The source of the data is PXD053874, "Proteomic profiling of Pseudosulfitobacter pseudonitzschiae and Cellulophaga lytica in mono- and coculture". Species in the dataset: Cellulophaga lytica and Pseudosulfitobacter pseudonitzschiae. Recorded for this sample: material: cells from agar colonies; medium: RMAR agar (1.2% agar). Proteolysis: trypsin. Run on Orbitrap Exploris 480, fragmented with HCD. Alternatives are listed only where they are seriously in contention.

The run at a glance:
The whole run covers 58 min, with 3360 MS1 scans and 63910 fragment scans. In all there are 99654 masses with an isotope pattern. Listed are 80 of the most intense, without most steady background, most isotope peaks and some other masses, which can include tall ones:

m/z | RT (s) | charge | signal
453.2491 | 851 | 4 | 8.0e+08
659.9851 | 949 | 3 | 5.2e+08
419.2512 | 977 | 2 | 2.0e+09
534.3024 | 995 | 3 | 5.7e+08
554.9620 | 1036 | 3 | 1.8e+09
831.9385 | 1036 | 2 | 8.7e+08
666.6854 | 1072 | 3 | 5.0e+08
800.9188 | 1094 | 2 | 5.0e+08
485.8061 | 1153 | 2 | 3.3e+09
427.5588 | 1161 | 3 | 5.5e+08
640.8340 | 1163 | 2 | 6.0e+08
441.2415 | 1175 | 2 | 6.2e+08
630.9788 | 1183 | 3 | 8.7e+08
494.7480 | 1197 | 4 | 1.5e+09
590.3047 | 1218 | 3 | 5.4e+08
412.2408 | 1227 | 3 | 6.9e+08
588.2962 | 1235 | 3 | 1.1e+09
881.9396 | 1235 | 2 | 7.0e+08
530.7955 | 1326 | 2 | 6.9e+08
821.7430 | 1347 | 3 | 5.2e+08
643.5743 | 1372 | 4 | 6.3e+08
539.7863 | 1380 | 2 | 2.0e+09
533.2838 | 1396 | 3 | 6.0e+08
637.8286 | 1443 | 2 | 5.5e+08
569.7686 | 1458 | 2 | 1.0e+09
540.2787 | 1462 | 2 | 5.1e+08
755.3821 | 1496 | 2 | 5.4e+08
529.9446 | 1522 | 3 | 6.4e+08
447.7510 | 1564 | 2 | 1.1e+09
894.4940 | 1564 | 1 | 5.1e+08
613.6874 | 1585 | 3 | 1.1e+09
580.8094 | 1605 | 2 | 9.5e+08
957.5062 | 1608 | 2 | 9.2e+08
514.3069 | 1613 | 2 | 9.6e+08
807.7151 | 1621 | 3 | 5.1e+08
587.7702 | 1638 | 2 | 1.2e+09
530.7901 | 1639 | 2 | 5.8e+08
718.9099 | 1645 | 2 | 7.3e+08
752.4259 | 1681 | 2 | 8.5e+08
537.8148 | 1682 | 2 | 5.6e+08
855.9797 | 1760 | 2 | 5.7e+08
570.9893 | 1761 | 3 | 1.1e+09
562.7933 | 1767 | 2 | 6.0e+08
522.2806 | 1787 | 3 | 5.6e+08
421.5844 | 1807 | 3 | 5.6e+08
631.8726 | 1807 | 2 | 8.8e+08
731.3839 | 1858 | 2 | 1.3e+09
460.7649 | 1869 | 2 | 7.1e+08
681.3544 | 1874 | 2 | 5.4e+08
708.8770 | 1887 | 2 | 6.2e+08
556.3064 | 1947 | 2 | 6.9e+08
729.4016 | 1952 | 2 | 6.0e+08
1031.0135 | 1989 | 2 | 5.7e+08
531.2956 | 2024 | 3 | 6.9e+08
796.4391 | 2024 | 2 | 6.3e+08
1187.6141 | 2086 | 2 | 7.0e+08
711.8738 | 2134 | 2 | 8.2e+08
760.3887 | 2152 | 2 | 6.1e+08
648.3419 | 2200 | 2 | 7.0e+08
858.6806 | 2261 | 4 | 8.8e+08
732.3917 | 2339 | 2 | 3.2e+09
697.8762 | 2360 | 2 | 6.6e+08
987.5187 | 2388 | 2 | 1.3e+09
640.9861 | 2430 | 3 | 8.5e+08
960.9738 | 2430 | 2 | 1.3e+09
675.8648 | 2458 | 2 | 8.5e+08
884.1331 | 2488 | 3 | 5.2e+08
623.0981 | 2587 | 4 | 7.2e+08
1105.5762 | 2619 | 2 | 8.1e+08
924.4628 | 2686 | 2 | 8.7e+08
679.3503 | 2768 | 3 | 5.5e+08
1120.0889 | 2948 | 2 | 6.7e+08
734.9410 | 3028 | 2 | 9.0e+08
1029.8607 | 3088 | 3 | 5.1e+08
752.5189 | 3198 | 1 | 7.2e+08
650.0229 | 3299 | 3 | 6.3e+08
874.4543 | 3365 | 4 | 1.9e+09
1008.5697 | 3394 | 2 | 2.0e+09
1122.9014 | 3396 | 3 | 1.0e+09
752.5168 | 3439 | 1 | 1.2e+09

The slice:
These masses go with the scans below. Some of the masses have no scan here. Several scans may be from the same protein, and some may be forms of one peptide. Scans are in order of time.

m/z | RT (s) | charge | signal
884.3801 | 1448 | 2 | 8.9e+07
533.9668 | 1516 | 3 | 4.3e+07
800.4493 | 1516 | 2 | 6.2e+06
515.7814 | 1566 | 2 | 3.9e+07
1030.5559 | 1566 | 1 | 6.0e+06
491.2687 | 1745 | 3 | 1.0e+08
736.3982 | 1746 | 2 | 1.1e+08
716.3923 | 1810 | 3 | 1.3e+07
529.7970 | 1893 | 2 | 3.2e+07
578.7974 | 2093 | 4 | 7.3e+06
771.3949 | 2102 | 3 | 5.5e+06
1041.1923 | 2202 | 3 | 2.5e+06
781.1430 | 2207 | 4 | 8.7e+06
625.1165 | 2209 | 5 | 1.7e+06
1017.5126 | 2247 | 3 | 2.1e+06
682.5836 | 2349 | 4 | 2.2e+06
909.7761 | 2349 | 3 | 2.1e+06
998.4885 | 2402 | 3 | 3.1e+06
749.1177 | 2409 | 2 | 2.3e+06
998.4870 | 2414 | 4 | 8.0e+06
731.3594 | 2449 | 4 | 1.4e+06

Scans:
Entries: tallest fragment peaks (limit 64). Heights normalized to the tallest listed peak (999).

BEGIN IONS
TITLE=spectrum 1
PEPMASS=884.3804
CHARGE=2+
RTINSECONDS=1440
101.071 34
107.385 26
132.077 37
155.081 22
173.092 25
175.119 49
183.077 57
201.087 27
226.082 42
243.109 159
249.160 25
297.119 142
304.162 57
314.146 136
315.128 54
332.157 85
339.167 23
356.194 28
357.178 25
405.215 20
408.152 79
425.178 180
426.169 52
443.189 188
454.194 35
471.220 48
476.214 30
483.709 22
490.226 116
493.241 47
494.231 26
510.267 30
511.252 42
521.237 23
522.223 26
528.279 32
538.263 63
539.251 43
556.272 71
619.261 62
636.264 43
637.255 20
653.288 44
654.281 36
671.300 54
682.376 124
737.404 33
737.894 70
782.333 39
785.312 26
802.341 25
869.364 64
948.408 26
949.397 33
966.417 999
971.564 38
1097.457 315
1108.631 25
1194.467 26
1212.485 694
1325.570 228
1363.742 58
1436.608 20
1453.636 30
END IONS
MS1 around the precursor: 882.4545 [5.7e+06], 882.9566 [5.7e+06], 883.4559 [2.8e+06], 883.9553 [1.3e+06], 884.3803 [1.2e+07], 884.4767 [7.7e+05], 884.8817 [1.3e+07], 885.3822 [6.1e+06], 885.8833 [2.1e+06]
Proposed sequence: EANQIDMPSYEGEER - 0.99
Protein: Polyribonucleotide nucleotidyltransferase (pnp, F0RB86)
What each peak is: 175.119 y1 | 304.162 y2 | 490.226 y4 | 782.333 y6 | 869.364 y7 | 966.417 y8 | 483.709 y8 2+ | 1097.457 y9 | 1212.485 y10 | 1325.570 y11 | 1453.636 y12 | 201.087 b2 | 315.128 b3 | 443.189 b4 | 556.272 b5 | 671.300 b6 | 802.341 b7 | 948.408 y8-H2O | 949.397 y8-NH3 | 1194.467 y10-H2O | 1436.608 y12-NH3 | 183.077 b2-H2O | 297.119 b3-H2O | 425.178 b4-H2O | 538.263 b5-H2O | 539.251 b5-NH3 | 653.288 b6-H2O | 785.312 b7-NH3 | 173.092 a2 | 528.279 a5 | 243.109 int NQ | 314.146 int ANQ | 356.194 int NQI | 357.178 int QID | 471.220 int NQID | 101.071 imm. Q

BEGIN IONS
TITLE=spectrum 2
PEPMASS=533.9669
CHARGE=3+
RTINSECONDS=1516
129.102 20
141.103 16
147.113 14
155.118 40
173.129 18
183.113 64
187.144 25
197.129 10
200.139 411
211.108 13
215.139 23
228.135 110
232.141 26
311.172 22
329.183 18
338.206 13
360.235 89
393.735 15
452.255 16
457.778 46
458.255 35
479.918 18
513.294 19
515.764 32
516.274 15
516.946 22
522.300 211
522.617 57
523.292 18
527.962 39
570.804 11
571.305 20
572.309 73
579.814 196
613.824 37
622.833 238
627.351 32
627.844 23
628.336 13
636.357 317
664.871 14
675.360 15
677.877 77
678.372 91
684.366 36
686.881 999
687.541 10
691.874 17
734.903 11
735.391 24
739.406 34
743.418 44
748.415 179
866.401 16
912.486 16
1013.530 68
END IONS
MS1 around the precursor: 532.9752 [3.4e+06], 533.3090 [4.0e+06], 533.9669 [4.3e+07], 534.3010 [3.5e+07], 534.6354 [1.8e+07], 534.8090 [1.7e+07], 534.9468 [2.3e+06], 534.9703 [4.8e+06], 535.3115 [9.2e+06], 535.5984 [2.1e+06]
Proposed sequence: NLTLDEGLRLDGRK - 0.99
Protein: Polyribonucleotide nucleotidyltransferase (pnp, F0RB86)
What each peak is: 147.113 y1 | 360.235 y3 | 457.778 y8 2+ | 522.300 y9 2+ | 579.814 y10 2+ | 636.357 y11 2+ | 686.881 y12 2+ | 458.255 y12 3+ | 743.418 y13 2+ | 228.135 b2 | 329.183 b3 | 129.102 y1-H2O | 513.294 y9-H2O 2+ | 570.804 y10-H2O 2+ | 571.305 y10-NH3 2+ | 627.351 y11-H2O 2+ | 627.844 y11-NH3 2+ | 677.877 y12-H2O 2+ | 678.372 y12-NH3 2+ | 734.903 y13-NH3 2+ | 211.108 b2-NH3 | 311.172 b3-H2O | 200.139 a2 | 527.962 precursor-H2O 3+ | 187.144 int LT-CO | 197.129 int LT-H2O | 215.139 int LT

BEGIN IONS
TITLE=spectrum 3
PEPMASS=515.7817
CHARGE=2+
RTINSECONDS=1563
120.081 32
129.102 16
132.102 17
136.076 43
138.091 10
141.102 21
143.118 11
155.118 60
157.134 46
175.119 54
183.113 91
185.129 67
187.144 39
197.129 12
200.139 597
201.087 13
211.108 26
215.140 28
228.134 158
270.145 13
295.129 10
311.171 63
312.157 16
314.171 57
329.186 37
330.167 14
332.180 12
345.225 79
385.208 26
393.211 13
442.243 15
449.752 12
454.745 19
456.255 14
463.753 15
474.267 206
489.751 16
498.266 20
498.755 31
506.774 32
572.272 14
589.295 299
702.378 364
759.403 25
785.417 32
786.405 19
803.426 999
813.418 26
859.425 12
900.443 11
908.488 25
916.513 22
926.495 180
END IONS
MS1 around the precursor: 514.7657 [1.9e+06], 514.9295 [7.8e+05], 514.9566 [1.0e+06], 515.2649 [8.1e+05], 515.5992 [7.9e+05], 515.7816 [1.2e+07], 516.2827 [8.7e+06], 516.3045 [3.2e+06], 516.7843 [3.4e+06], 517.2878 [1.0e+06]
Proposed sequence: NLTLDEGLR - 0.99
Protein: Polyribonucleotide nucleotidyltransferase (pnp, F0RB86)
What each peak is: 175.119 y1 | 345.225 y3 | 474.267 y4 | 589.295 y5 | 702.378 y6 | 803.426 y7 | 916.513 y8 | 228.134 b2 | 329.186 b3 | 456.255 y4-H2O | 572.272 y5-NH3 | 785.417 y7-H2O | 786.405 y7-NH3 | 393.211 y7-H2O 2+ | 449.752 y8-H2O 2+ | 211.108 b2-NH3 | 311.171 b3-H2O | 312.157 b3-NH3 | 200.139 a2 | 506.774 precursor-H2O 2+ | 187.144 int LT-CO | 197.129 int LT-H2O | 215.140 int LT | 330.167 int TLD

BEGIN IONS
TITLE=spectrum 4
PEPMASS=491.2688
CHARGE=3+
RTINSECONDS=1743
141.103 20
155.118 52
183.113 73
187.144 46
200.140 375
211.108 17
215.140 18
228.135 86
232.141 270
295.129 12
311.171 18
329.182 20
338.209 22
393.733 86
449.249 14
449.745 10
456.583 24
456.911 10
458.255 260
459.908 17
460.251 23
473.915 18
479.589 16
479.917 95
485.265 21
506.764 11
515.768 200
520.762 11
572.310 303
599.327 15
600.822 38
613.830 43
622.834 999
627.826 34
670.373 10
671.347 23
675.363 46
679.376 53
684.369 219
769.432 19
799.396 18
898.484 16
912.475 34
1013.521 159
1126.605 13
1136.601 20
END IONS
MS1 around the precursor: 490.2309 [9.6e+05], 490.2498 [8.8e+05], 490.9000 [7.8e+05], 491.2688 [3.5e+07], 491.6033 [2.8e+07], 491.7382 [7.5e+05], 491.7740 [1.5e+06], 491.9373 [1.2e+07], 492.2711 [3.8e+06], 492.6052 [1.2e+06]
Against scan 2, the neutral mass is about 128.09 Da lighter. The peaks in common include that scan's b2 and b3. Shifted by that mass, divided by the ion's charge: that scan's y3 to 232.141 (y2 here), y8 2+ to 393.733 (y7 2+ here), y9 2+ to 458.255 (y8 2+ here), y10 2+ to 515.768 (y9 2+ here), y11 2+ to 572.310 (y10 2+ here).
Proposed sequence: NLTLDEGLRLDGR - 0.99
Protein: Polyribonucleotide nucleotidyltransferase (pnp, F0RB86)
What each peak is: 232.141 y2 | 460.251 y4 | 393.733 y7 2+ | 458.255 y8 2+ | 515.768 y9 2+ | 572.310 y10 2+ | 622.834 y11 2+ | 679.376 y12 2+ | 228.135 b2 | 329.182 b3 | 599.327 y5-NH3 | 769.432 y7-NH3 | 449.249 y8-H2O 2+ | 449.745 y8-NH3 2+ | 506.764 y9-H2O 2+ | 613.830 y11-H2O 2+ | 670.373 y12-H2O 2+ | 211.108 b2-NH3 | 311.171 b3-H2O | 200.140 a2 | 485.265 precursor-H2O 3+ | 187.144 int LT-CO | 215.140 int LT

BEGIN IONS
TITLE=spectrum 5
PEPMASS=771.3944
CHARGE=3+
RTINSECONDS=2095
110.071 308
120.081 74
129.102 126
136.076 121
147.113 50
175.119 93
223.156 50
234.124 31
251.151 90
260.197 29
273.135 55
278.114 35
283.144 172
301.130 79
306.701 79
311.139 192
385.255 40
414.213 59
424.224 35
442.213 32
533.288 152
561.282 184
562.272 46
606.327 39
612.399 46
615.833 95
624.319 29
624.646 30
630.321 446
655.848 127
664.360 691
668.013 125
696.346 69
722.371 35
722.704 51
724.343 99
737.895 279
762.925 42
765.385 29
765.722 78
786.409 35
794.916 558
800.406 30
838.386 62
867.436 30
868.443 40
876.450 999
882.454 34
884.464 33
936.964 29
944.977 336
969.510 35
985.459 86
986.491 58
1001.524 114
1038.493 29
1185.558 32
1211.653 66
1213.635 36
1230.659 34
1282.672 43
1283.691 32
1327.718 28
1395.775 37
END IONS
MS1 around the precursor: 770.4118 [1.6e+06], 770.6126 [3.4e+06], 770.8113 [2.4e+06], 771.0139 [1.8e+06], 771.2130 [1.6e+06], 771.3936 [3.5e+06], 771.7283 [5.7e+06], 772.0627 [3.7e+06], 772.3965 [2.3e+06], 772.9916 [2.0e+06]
Proposed sequence: FYLHYNFPPFSTGEARPLR - 0.99
Protein: Polyribonucleotide nucleotidyltransferase (pnp, F0RB86)
What each peak is: 175.119 y1 | 385.255 y3 | 612.399 y5 | 306.701 y5 2+ | 1230.659 y11 | 615.833 y11 2+ | 1327.718 y12 | 664.360 y12 2+ | 737.895 y13 2+ | 794.916 y14 2+ | 876.450 y15 2+ | 944.977 y16 2+ | 630.321 y16 3+ | 1001.524 y17 2+ | 668.013 y17 3+ | 722.371 y18 3+ | 311.139 b2 | 424.224 b3 | 561.282 b4 | 724.343 b5 | 838.386 b6 | 985.459 b7 | 969.510 y9-NH3 | 1213.635 y11-NH3 | 655.848 y12-NH3 2+ | 786.409 y14-NH3 2+ | 867.436 y15-H2O 2+ | 283.144 a2 | 533.288 a4 | 696.346 a5 | 765.385 precursor-H2O 3+ | 765.722 precursor-NH3 3+ | 223.156 int LH-CO | 251.151 int LH | 273.135 int HY-CO | 278.114 int YN | 301.130 int HY | 414.213 int YLH | 110.071 imm. H | 120.081 imm. F | 136.076 imm. Y | 722.704 y18 3+ 13C

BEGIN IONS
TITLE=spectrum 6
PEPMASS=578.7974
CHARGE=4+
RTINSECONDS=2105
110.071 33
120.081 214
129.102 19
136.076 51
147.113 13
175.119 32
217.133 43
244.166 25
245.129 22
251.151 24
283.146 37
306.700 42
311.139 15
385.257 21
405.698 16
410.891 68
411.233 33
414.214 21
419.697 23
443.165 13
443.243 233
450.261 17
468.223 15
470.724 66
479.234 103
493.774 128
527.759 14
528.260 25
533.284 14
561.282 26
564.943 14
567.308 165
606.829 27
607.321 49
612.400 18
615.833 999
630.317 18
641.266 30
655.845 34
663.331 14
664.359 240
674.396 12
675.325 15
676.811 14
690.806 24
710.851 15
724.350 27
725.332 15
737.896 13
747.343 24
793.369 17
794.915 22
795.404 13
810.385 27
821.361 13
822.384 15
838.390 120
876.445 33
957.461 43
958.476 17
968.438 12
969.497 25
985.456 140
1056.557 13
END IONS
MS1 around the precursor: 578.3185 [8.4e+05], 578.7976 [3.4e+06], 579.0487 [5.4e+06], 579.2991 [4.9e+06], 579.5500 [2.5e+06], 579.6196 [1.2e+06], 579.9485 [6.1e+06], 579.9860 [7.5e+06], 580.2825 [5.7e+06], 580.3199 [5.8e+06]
Same neutral mass as scan 5, in a different charge state and at about the same time. The peaks in common include scan 5's y5, y5 2+, y11 2+, y12 2+, y13 2+, y14 2+, y15 2+ and y16 3+.
Proposed sequence: FYLHYNFPPFSTGEARPLR - 0.99
Protein: Polyribonucleotide nucleotidyltransferase (pnp, F0RB86)
What each peak is: 175.119 y1 | 385.257 y3 | 612.400 y5 | 306.700 y5 2+ | 450.261 y8 2+ | 493.774 y9 2+ | 567.308 y10 2+ | 615.833 y11 2+ | 410.891 y11 3+ | 664.359 y12 2+ | 443.243 y12 3+ | 737.896 y13 2+ | 794.915 y14 2+ | 876.445 y15 2+ | 630.317 y16 3+ | 311.139 b2 | 561.282 b4 | 724.350 b5 | 838.390 b6 | 419.697 b6 2+ | 985.456 b7 | 606.829 y11-H2O 2+ | 607.321 y11-NH3 2+ | 655.845 y12-NH3 2+ | 821.361 b6-NH3 | 968.438 b7-NH3 | 283.146 a2 | 533.284 a4 | 957.461 a7 | 217.133 int FP-CO | 245.129 int FP | 251.151 int LH | 414.214 int YLH | 528.260 int LHYN | 110.071 imm. H | 120.081 imm. F | 136.076 imm. Y

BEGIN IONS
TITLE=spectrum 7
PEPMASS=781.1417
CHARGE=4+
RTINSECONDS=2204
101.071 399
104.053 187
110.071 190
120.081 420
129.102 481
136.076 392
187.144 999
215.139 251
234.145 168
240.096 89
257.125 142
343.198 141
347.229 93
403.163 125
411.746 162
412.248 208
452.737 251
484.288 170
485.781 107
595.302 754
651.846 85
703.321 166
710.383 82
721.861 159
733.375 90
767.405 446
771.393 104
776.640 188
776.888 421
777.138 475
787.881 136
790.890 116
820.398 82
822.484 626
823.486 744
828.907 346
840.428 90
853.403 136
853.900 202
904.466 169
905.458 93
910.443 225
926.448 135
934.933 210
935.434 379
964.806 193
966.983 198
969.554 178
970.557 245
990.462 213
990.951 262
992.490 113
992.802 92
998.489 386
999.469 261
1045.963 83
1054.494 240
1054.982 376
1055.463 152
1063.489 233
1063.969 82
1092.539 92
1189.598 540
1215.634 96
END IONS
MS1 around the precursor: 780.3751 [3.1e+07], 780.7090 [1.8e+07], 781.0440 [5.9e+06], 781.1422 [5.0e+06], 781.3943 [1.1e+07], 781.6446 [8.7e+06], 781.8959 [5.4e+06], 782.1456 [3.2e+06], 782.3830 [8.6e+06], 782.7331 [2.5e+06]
Proposed sequence: KTDEIRPIWC[+71.0371]EVDYLPSTHGSSIFTR - 0.90
Protein: Polyribonucleotide nucleotidyltransferase (pnp, F0RB86)
What each peak is: 710.383 y6 | 767.405 y7 | 904.466 y8 | 452.737 y8 2+ | 1092.539 y10 | 1189.598 y11 | 595.302 y11 2+ | 651.846 y12 2+ | 733.375 y13 2+ | 790.890 y14 2+ | 840.428 y15 2+ | 964.806 y24 3+ | 998.489 y25 3+ | 721.861 b11 2+ | 771.393 b12 2+ | 828.907 b13 2+ | 910.443 b14 2+ | 966.983 b15 2+ | 820.398 b13-NH3 2+ | 776.640 precursor-H2O 4+ | 776.888 precursor-NH3 4+ | 403.163 int C[+71.0371]EV | 110.071 imm. H | 120.081 imm. F | 136.076 imm. Y | 777.138 precursor-NH3 4+ 13C
Likely interfering peptide: TLQQYMDENGGMFPQLHISK, charge 3, m/z 779.71; its peaks: 215.139 b2 | 234.145 y2 | 343.198 b3 | 347.229 y3 | 484.288 y4 | 822.484 y7 | 969.554 y8

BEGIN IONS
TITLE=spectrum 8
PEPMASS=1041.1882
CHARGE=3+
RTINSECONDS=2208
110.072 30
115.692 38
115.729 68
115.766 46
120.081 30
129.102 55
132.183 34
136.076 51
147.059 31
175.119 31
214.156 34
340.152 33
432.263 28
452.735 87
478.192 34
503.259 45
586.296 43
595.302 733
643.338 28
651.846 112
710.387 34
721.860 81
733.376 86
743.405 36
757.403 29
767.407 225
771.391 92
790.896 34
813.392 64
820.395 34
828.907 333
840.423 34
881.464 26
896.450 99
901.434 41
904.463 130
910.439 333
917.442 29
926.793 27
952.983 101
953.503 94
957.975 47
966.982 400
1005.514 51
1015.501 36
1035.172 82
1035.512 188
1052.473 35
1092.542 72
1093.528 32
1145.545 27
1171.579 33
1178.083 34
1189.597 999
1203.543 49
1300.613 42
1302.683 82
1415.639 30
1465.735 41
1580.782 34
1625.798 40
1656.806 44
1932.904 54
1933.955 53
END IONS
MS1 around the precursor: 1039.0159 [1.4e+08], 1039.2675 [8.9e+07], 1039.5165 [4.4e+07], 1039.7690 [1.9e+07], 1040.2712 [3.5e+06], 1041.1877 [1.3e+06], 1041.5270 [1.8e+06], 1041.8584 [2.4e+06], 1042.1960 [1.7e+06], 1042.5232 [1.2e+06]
Same neutral mass as scan 7, at another charge and at about the same time. The peaks in common include that scan's y8 2+, y10, y11, y11 2+, y12 2+, y13 2+, y14 2+ and y15 2+.
Proposed sequence: KTDEIRPIWC[+71.0371]EVDYLPSTHGSSIFTR - 0.90
Protein: Polyribonucleotide nucleotidyltransferase (pnp, F0RB86)
What each peak is: 175.119 y1 | 710.387 y6 | 767.407 y7 | 904.463 y8 | 452.735 y8 2+ | 1005.514 y9 | 503.259 y9 2+ | 1092.542 y10 | 1189.597 y11 | 595.302 y11 2+ | 1302.683 y12 | 651.846 y12 2+ | 1465.735 y13 | 733.376 y13 2+ | 1580.782 y14 | 790.896 y14 2+ | 840.423 y15 2+ | 743.405 b6 | 721.860 b11 2+ | 771.391 b12 2+ | 1656.806 b13 | 828.907 b13 2+ | 910.439 b14 2+ | 966.982 b15 2+ | 1015.501 b16 2+ | 1178.083 b19 2+ | 1171.579 y11-H2O | 586.296 y11-H2O 2+ | 820.395 b13-NH3 2+ | 901.434 b14-H2O 2+ | 957.975 b15-H2O 2+ | 1035.512 precursor-NH3 3+ | 110.072 imm. H | 120.081 imm. F | 136.076 imm. Y

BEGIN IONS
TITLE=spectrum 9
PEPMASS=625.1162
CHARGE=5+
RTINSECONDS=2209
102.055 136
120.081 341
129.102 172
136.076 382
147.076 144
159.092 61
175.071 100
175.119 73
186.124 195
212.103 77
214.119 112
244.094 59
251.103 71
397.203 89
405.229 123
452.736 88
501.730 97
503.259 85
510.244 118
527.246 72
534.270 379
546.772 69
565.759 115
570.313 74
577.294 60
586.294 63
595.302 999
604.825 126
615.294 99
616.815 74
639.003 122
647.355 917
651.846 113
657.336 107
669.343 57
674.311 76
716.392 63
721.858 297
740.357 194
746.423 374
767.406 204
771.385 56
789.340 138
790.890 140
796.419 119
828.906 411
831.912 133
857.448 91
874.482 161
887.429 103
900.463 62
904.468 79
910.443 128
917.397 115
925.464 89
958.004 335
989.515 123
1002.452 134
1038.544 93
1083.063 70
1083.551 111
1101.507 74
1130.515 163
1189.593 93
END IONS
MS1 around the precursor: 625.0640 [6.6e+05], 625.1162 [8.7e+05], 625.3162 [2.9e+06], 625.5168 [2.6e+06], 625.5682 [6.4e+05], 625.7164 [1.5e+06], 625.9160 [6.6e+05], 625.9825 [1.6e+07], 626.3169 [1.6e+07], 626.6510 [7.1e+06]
Same neutral mass as scan 8, at another charge and at about the same time. The peaks in common include that scan's y7, y8, y8 2+, y9 2+, y11, y11 2+, y12 2+ and y14 2+.
Proposed sequence: KTDEIRPIWC[+71.0371]EVDYLPSTHGSSIFTR - 0.90
Protein: Polyribonucleotide nucleotidyltransferase (pnp, F0RB86)
What each peak is: 175.119 y1 | 767.406 y7 | 904.468 y8 | 452.736 y8 2+ | 503.259 y9 2+ | 546.772 y10 2+ | 1189.593 y11 | 595.302 y11 2+ | 397.203 y11 3+ | 651.846 y12 2+ | 790.890 y14 2+ | 570.313 b9 2+ | 657.336 b10 2+ | 721.858 b11 2+ | 771.385 b12 2+ | 828.906 b13 2+ | 910.443 b14 2+ | 405.229 y3-H2O | 887.429 y8-NH3 | 586.294 y11-H2O 2+ | 831.912 y15-NH3 2+ | 147.076 int SS-CO | 175.071 int SS | 102.055 imm. E | 120.081 imm. F | 136.076 imm. Y | 159.092 imm. W
Likely interfering peptide: NVKDGPEFDQVLEMVR, charge 3, m/z 625.98; its peaks: 214.119 b2 | 534.270 y4 | 647.355 y5 | 740.357 b7 | 746.423 y6 | 874.482 y7 | 989.515 y8 | 1002.452 b9 | 1130.515 b10

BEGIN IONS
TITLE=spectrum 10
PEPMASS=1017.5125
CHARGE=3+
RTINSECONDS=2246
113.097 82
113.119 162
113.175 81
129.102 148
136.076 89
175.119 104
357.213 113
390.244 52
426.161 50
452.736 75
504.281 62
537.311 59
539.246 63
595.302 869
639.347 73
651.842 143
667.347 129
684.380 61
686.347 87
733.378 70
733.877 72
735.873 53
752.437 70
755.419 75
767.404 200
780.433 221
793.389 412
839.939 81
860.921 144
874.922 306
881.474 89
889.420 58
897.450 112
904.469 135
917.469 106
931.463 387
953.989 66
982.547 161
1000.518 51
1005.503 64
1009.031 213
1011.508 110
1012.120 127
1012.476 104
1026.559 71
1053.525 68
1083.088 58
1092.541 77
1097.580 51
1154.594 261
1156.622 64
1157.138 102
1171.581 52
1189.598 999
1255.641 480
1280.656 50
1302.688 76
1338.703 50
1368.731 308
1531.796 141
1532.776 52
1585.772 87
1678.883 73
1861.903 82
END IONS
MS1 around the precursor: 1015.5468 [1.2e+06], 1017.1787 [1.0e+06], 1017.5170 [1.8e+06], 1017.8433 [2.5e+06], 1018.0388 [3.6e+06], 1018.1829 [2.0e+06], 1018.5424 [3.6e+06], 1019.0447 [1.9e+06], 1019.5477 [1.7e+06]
Relative to scan 7, the neutral mass is about 71.02 Da lighter. Recurring here: that scan's y7, y8, y8 2+, y10, y11, y11 2+, y12 2+ and y13 2+. Moved by the same mass, divided by the ion's charge: that scan's b11 2+ to 686.347, b12 2+ to 735.873, b13 2+ to 793.389, b14 2+ to 874.922, b15 2+ to 931.463.
Proposed sequence: KTDEIRPIWCEVDYLPSTHGSSIFTR - 0.90
Protein: Polyribonucleotide nucleotidyltransferase (pnp, F0RB86)
What each peak is: 175.119 y1 | 767.404 y7 | 904.469 y8 | 452.736 y8 2+ | 1005.503 y9 | 1092.541 y10 | 1189.598 y11 | 595.302 y11 2+ | 1302.688 y12 | 651.842 y12 2+ | 733.378 y13 2+ | 686.347 b11 2+ | 735.873 b12 2+ | 1585.772 b13 | 793.389 b13 2+ | 874.922 b14 2+ | 1861.903 b15 | 931.463 b15 2+ | 1171.581 y11-H2O | 1280.656 y22-NH3 2+ | 1011.508 precursor-H2O 3+ | 136.076 imm. Y | 733.877 y13 2+ 13C

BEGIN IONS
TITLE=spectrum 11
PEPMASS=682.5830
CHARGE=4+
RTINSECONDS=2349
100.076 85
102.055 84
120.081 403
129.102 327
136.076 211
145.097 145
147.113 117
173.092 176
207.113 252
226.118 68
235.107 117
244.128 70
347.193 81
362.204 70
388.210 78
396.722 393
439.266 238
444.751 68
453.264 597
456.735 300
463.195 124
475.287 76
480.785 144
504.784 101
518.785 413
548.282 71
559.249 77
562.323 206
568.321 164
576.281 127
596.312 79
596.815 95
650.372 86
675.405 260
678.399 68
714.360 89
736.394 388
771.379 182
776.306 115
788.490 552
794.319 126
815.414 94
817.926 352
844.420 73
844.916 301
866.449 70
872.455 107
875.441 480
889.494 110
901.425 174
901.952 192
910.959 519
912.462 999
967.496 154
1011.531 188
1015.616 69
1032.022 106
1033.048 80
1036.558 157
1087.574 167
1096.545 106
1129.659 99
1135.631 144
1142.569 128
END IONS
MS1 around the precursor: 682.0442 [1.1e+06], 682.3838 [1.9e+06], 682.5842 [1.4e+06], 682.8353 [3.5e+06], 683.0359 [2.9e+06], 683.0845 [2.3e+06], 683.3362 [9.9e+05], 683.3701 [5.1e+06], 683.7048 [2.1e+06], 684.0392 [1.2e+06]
Proposed sequence: ATFSEEELADYGDLVSKYYAKAEK - 0.99
Protein: Polyribonucleotide nucleotidyltransferase (pnp, F0RB86)
What each peak is: 147.113 y1 | 347.193 y3 | 475.287 y4 | 872.455 y7 | 1087.574 y9 | 650.372 y11 2+ | 736.394 y13 2+ | 817.926 y14 2+ | 875.441 y15 2+ | 910.959 y16 2+ | 967.496 y17 2+ | 1032.022 y18 2+ | 1096.545 y19 2+ | 173.092 b2 | 794.319 b7 | 129.102 y1-H2O | 901.952 y16-H2O 2+ | 776.306 b7-H2O | 145.097 a2 | 102.055 imm. E | 120.081 imm. F | 136.076 imm. Y
Likely interfering peptide: KAILDHNLMVPTSFFWK, charge 3, m/z 683.04; its peaks: 678.399 b6 | 714.360 y5 | 815.414 y6 | 912.462 y7 | 1011.531 y8 | 1036.558 b9 | 1135.631 b10 | 1142.569 y9

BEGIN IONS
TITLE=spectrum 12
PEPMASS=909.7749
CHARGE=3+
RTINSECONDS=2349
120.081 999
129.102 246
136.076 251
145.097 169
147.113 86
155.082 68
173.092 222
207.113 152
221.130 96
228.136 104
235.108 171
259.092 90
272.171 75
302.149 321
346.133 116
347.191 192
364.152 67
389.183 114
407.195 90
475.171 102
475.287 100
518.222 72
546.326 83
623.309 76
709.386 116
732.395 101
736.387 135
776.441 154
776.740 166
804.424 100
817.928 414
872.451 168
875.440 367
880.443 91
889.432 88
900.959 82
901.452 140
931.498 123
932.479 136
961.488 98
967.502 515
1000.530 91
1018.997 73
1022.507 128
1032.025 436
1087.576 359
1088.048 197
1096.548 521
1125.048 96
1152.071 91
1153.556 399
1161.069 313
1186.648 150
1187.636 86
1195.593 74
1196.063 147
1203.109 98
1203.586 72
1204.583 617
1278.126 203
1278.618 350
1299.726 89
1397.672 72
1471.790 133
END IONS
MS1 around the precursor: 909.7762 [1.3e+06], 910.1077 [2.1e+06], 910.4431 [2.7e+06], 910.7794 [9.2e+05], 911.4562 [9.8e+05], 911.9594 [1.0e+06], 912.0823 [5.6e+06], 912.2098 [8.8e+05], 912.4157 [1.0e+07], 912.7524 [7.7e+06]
The same neutral mass as scan 11, in a different charge state and at about the same time. Shared peaks include scan 11's y7, y9, y13 2+, y14 2+, y15 2+, y17 2+, y18 2+ and y19 2+.
Proposed sequence: ATFSEEELADYGDLVSKYYAKAEK - 0.99
Protein: Polyribonucleotide nucleotidyltransferase (pnp, F0RB86)
What each peak is: 147.113 y1 | 347.191 y3 | 475.287 y4 | 546.326 y5 | 709.386 y6 | 872.451 y7 | 1000.530 y8 | 1087.576 y9 | 1186.648 y10 | 1299.726 y11 | 1471.790 y13 | 736.387 y13 2+ | 817.928 y14 2+ | 875.440 y15 2+ | 967.502 y17 2+ | 1032.025 y18 2+ | 1096.548 y19 2+ | 1161.069 y20 2+ | 1204.583 y21 2+ | 1278.126 y22 2+ | 173.092 b2 | 407.195 b4 | 129.102 y1-H2O | 1088.048 y19-NH3 2+ | 1152.071 y20-H2O 2+ | 1195.593 y21-H2O 2+ | 1196.063 y21-NH3 2+ | 155.082 b2-H2O | 302.149 b3-H2O | 389.183 b4-H2O | 518.222 b5-H2O | 145.097 a2 | 207.113 int FS-CO | 235.108 int FS | 259.092 int EE | 364.152 int FSE | 475.171 int SEEE | 120.081 imm. F | 136.076 imm. Y | 1278.618 y22 2+ 13C

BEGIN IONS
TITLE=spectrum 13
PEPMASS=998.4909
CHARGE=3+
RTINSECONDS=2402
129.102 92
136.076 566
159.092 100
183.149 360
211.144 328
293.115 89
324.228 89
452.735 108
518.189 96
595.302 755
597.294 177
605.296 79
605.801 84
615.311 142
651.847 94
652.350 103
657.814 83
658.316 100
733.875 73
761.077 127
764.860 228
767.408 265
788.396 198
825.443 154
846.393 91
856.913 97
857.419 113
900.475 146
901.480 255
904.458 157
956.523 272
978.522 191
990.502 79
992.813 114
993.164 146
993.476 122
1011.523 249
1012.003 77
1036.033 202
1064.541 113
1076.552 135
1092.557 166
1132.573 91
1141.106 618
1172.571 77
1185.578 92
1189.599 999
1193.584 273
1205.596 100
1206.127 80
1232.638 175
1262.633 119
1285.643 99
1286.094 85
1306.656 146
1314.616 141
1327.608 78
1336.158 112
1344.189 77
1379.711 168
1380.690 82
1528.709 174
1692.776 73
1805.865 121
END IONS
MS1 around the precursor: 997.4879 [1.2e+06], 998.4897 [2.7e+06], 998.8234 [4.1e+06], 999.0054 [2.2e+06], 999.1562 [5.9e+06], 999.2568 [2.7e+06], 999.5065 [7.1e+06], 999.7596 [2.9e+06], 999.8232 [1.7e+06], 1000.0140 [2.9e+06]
Relative to scan 7, the neutral mass is about 128.09 Da lighter. The peaks in common include scan 7's y7, y8, y8 2+, y10, y11, y11 2+ and y12 2+. Moved by the same mass, divided by the ion's charge: that scan's b11 2+ to 657.814 (b10 2+ here), b13 2+ to 764.860 (b12 2+ here), b14 2+ to 846.393 (b13 2+ here).
Proposed sequence: TDEIRPIWC[+71.0371]EVDYLPSTHGSSIFTR - 0.90
Protein: Polyribonucleotide nucleotidyltransferase (pnp, F0RB86)
What each peak is: 767.408 y7 | 904.458 y8 | 452.735 y8 2+ | 1092.557 y10 | 1189.599 y11 | 595.302 y11 2+ | 651.847 y12 2+ | 615.311 b5 | 825.443 b7 | 1011.523 b8 | 1185.578 b9 | 1314.616 b10 | 657.814 b10 2+ | 1528.709 b12 | 764.860 b12 2+ | 846.393 b13 2+ | 1286.094 b22 2+ | 1172.571 y11-NH3 | 1285.643 y12-NH3 | 1380.690 y23-NH3 2+ | 597.294 b5-H2O | 992.813 precursor-NH3 3+ | 183.149 int PI-CO | 211.144 int PI | 518.189 int C[+71.0371]EVD | 136.076 imm. Y | 159.092 imm. W | 652.350 y12 2+ 13C | 658.316 b10 2+ 13C
Likely interfering peptide: YGDKPNIIYEIYNEPLDGVSWNNTLKPYHEAVIK, charge 4, m/z 999.01; its peaks: 788.396 b7 | 901.480 b8 | 956.523 y8 | 1064.541 b9 | 1193.584 b10

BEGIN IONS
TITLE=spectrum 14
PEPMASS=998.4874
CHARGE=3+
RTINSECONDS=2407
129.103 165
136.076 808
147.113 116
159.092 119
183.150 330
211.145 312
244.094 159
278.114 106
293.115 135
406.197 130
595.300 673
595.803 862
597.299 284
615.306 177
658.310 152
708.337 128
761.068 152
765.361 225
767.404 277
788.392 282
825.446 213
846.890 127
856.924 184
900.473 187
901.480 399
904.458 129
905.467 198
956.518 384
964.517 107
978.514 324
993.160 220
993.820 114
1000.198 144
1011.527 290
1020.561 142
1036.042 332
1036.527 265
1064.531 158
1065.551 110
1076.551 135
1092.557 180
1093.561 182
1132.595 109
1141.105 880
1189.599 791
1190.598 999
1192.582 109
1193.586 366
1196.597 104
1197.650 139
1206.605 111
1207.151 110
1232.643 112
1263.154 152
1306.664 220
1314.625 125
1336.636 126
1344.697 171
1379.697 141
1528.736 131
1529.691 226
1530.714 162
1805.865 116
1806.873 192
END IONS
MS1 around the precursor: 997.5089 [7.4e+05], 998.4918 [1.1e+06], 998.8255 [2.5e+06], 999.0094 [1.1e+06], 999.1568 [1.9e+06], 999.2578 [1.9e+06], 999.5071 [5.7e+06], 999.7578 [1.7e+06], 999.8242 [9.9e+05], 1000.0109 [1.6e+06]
Same precursor as scan 13 and at about the same time. Recurring here: that scan's b8, b10, b12, y7, y8, y10, y11 and y11 2+.
Proposed sequence: TDEIRPIWC[+71.0371]EVDYLPSTHGSSIFTR - 0.90
Protein: Polyribonucleotide nucleotidyltransferase (pnp, F0RB86)
What each peak is: 767.404 y7 | 904.458 y8 | 1092.557 y10 | 1189.599 y11 | 595.300 y11 2+ | 615.306 b5 | 825.446 b7 | 1011.527 b8 | 1314.625 b10 | 1528.736 b12 | 597.299 b5-H2O | 136.076 imm. Y | 159.092 imm. W | 595.803 y11 2+ 13C | 1093.561 y10 13C | 1190.598 y11 13C
Likely interfering peptide: YGDKPNIIYEIYNEPLDGVSWNNTLKPYHEAVIK, charge 4, m/z 999.01; its peaks: 147.113 y1 | 788.392 b7 | 901.480 b8 | 956.518 y8 | 1193.586 b10 | 1306.664 b11

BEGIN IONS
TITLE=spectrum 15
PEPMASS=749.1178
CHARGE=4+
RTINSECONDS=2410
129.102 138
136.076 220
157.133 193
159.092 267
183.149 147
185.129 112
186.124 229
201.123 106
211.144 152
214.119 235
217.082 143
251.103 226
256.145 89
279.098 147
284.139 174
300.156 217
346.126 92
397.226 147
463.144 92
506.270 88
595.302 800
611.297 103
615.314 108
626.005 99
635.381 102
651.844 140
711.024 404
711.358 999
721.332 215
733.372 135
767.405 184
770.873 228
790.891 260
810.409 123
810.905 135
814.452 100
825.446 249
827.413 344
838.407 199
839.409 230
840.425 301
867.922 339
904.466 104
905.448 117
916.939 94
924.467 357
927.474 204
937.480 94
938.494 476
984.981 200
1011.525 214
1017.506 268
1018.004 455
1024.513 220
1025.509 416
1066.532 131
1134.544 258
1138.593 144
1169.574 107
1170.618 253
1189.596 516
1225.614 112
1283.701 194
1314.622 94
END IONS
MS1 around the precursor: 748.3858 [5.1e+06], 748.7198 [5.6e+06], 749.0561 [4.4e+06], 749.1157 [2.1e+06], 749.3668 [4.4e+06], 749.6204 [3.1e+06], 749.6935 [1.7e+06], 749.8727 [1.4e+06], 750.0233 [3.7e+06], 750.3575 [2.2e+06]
The same neutral mass as scan 14, in a different charge state and at about the same time. Recurring here: scan 14's b5, b7, b8, b10, y7, y8, y11 and y11 2+.
Proposed sequence: TDEIRPIWC[+71.0371]EVDYLPSTHGSSIFTR - 0.90
Protein: Polyribonucleotide nucleotidyltransferase (pnp, F0RB86)
What each peak is: 767.405 y7 | 904.466 y8 | 1189.596 y11 | 595.302 y11 2+ | 651.844 y12 2+ | 733.372 y13 2+ | 790.891 y14 2+ | 840.425 y15 2+ | 217.082 b2 | 346.126 b3 | 615.314 b5 | 825.446 b7 | 1011.525 b8 | 506.270 b8 2+ | 1314.622 b10 | 397.226 int PIW | 136.076 imm. Y | 159.092 imm. W

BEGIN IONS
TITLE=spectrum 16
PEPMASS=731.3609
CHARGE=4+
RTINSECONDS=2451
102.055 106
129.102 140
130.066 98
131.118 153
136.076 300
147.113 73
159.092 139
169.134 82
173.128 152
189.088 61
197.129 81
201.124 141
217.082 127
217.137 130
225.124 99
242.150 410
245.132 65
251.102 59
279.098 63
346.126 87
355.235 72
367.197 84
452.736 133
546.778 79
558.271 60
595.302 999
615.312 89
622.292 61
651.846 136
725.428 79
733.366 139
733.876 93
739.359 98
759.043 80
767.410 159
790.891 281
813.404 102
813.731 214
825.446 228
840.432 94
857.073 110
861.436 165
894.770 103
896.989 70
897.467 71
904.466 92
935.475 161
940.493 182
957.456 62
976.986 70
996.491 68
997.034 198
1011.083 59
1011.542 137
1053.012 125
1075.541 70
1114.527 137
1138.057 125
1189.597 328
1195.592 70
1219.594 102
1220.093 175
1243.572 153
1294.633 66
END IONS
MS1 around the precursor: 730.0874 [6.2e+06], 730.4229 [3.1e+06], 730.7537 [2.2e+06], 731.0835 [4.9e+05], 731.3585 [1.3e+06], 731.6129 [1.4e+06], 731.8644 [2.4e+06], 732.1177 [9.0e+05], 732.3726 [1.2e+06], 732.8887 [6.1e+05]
Compared with scan 14, the neutral mass is about 71.03 Da lighter. Shared peaks include that scan's b5, b7, b8, y7, y8, y11 and y11 2+. Shifted by that mass: that scan's b10 to 1243.572.
Proposed sequence: TDEIRPIWCEVDYLPSTHGSSIFTR - 0.90
Protein: Polyribonucleotide nucleotidyltransferase (pnp, F0RB86)
What each peak is: 767.410 y7 | 904.466 y8 | 452.736 y8 2+ | 546.778 y10 2+ | 1189.597 y11 | 595.302 y11 2+ | 651.846 y12 2+ | 733.366 y13 2+ | 790.891 y14 2+ | 840.432 y15 2+ | 217.082 b2 | 346.126 b3 | 615.312 b5 | 825.446 b7 | 1011.542 b8 | 1114.527 b9 | 1243.572 b10 | 622.292 b10 2+ | 189.088 a2 | 173.128 int SI-CO | 201.124 int SI | 251.102 int DY-CO | 279.098 int DY | 102.055 imm. E | 136.076 imm. Y | 159.092 imm. W

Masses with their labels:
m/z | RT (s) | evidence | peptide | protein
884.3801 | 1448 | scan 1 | EANQIDMPSYEGEER | pnp
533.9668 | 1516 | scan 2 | NLTLDEGLRLDGRK | pnp
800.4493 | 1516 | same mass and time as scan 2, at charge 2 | NLTLDEGLRLDGRK | pnp
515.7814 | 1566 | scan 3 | NLTLDEGLR | pnp
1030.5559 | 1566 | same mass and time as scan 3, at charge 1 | NLTLDEGLR | pnp
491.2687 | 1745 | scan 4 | NLTLDEGLRLDGR | pnp
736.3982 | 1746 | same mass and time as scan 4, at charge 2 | NLTLDEGLRLDGR | pnp
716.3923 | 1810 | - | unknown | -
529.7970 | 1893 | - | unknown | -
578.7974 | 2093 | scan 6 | FYLHYNFPPFSTGEARPLR | pnp
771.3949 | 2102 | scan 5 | FYLHYNFPPFSTGEARPLR | pnp
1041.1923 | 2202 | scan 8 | KTDEIRPIWC[+71.0371]EVDYLPSTHGSSIFTR | pnp
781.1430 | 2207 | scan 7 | KTDEIRPIWC[+71.0371]EVDYLPSTHGSSIFTR | pnp
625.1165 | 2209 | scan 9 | KTDEIRPIWC[+71.0371]EVDYLPSTHGSSIFTR | pnp
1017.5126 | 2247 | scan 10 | KTDEIRPIWCEVDYLPSTHGSSIFTR | pnp
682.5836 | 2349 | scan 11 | ATFSEEELADYGDLVSKYYAKAEK | pnp
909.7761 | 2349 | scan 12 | ATFSEEELADYGDLVSKYYAKAEK | pnp
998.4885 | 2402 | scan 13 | TDEIRPIWC[+71.0371]EVDYLPSTHGSSIFTR | pnp
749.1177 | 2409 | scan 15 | TDEIRPIWC[+71.0371]EVDYLPSTHGSSIFTR | pnp
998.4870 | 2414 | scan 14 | TDEIRPIWC[+71.0371]EVDYLPSTHGSSIFTR | pnp
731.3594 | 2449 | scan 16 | TDEIRPIWCEVDYLPSTHGSSIFTR | pnp

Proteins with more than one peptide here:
- Scans 1, 2, 3, 4, 5, 6, 7, 8, 9, 10, 11, 12, 13, 14, 15 and 16: 8 peptides of Polyribonucleotide nucleotidyltransferase (pnp, F0RB86). These scans cover residues 282-305, 310-348 and 364-397 of its 747 residues.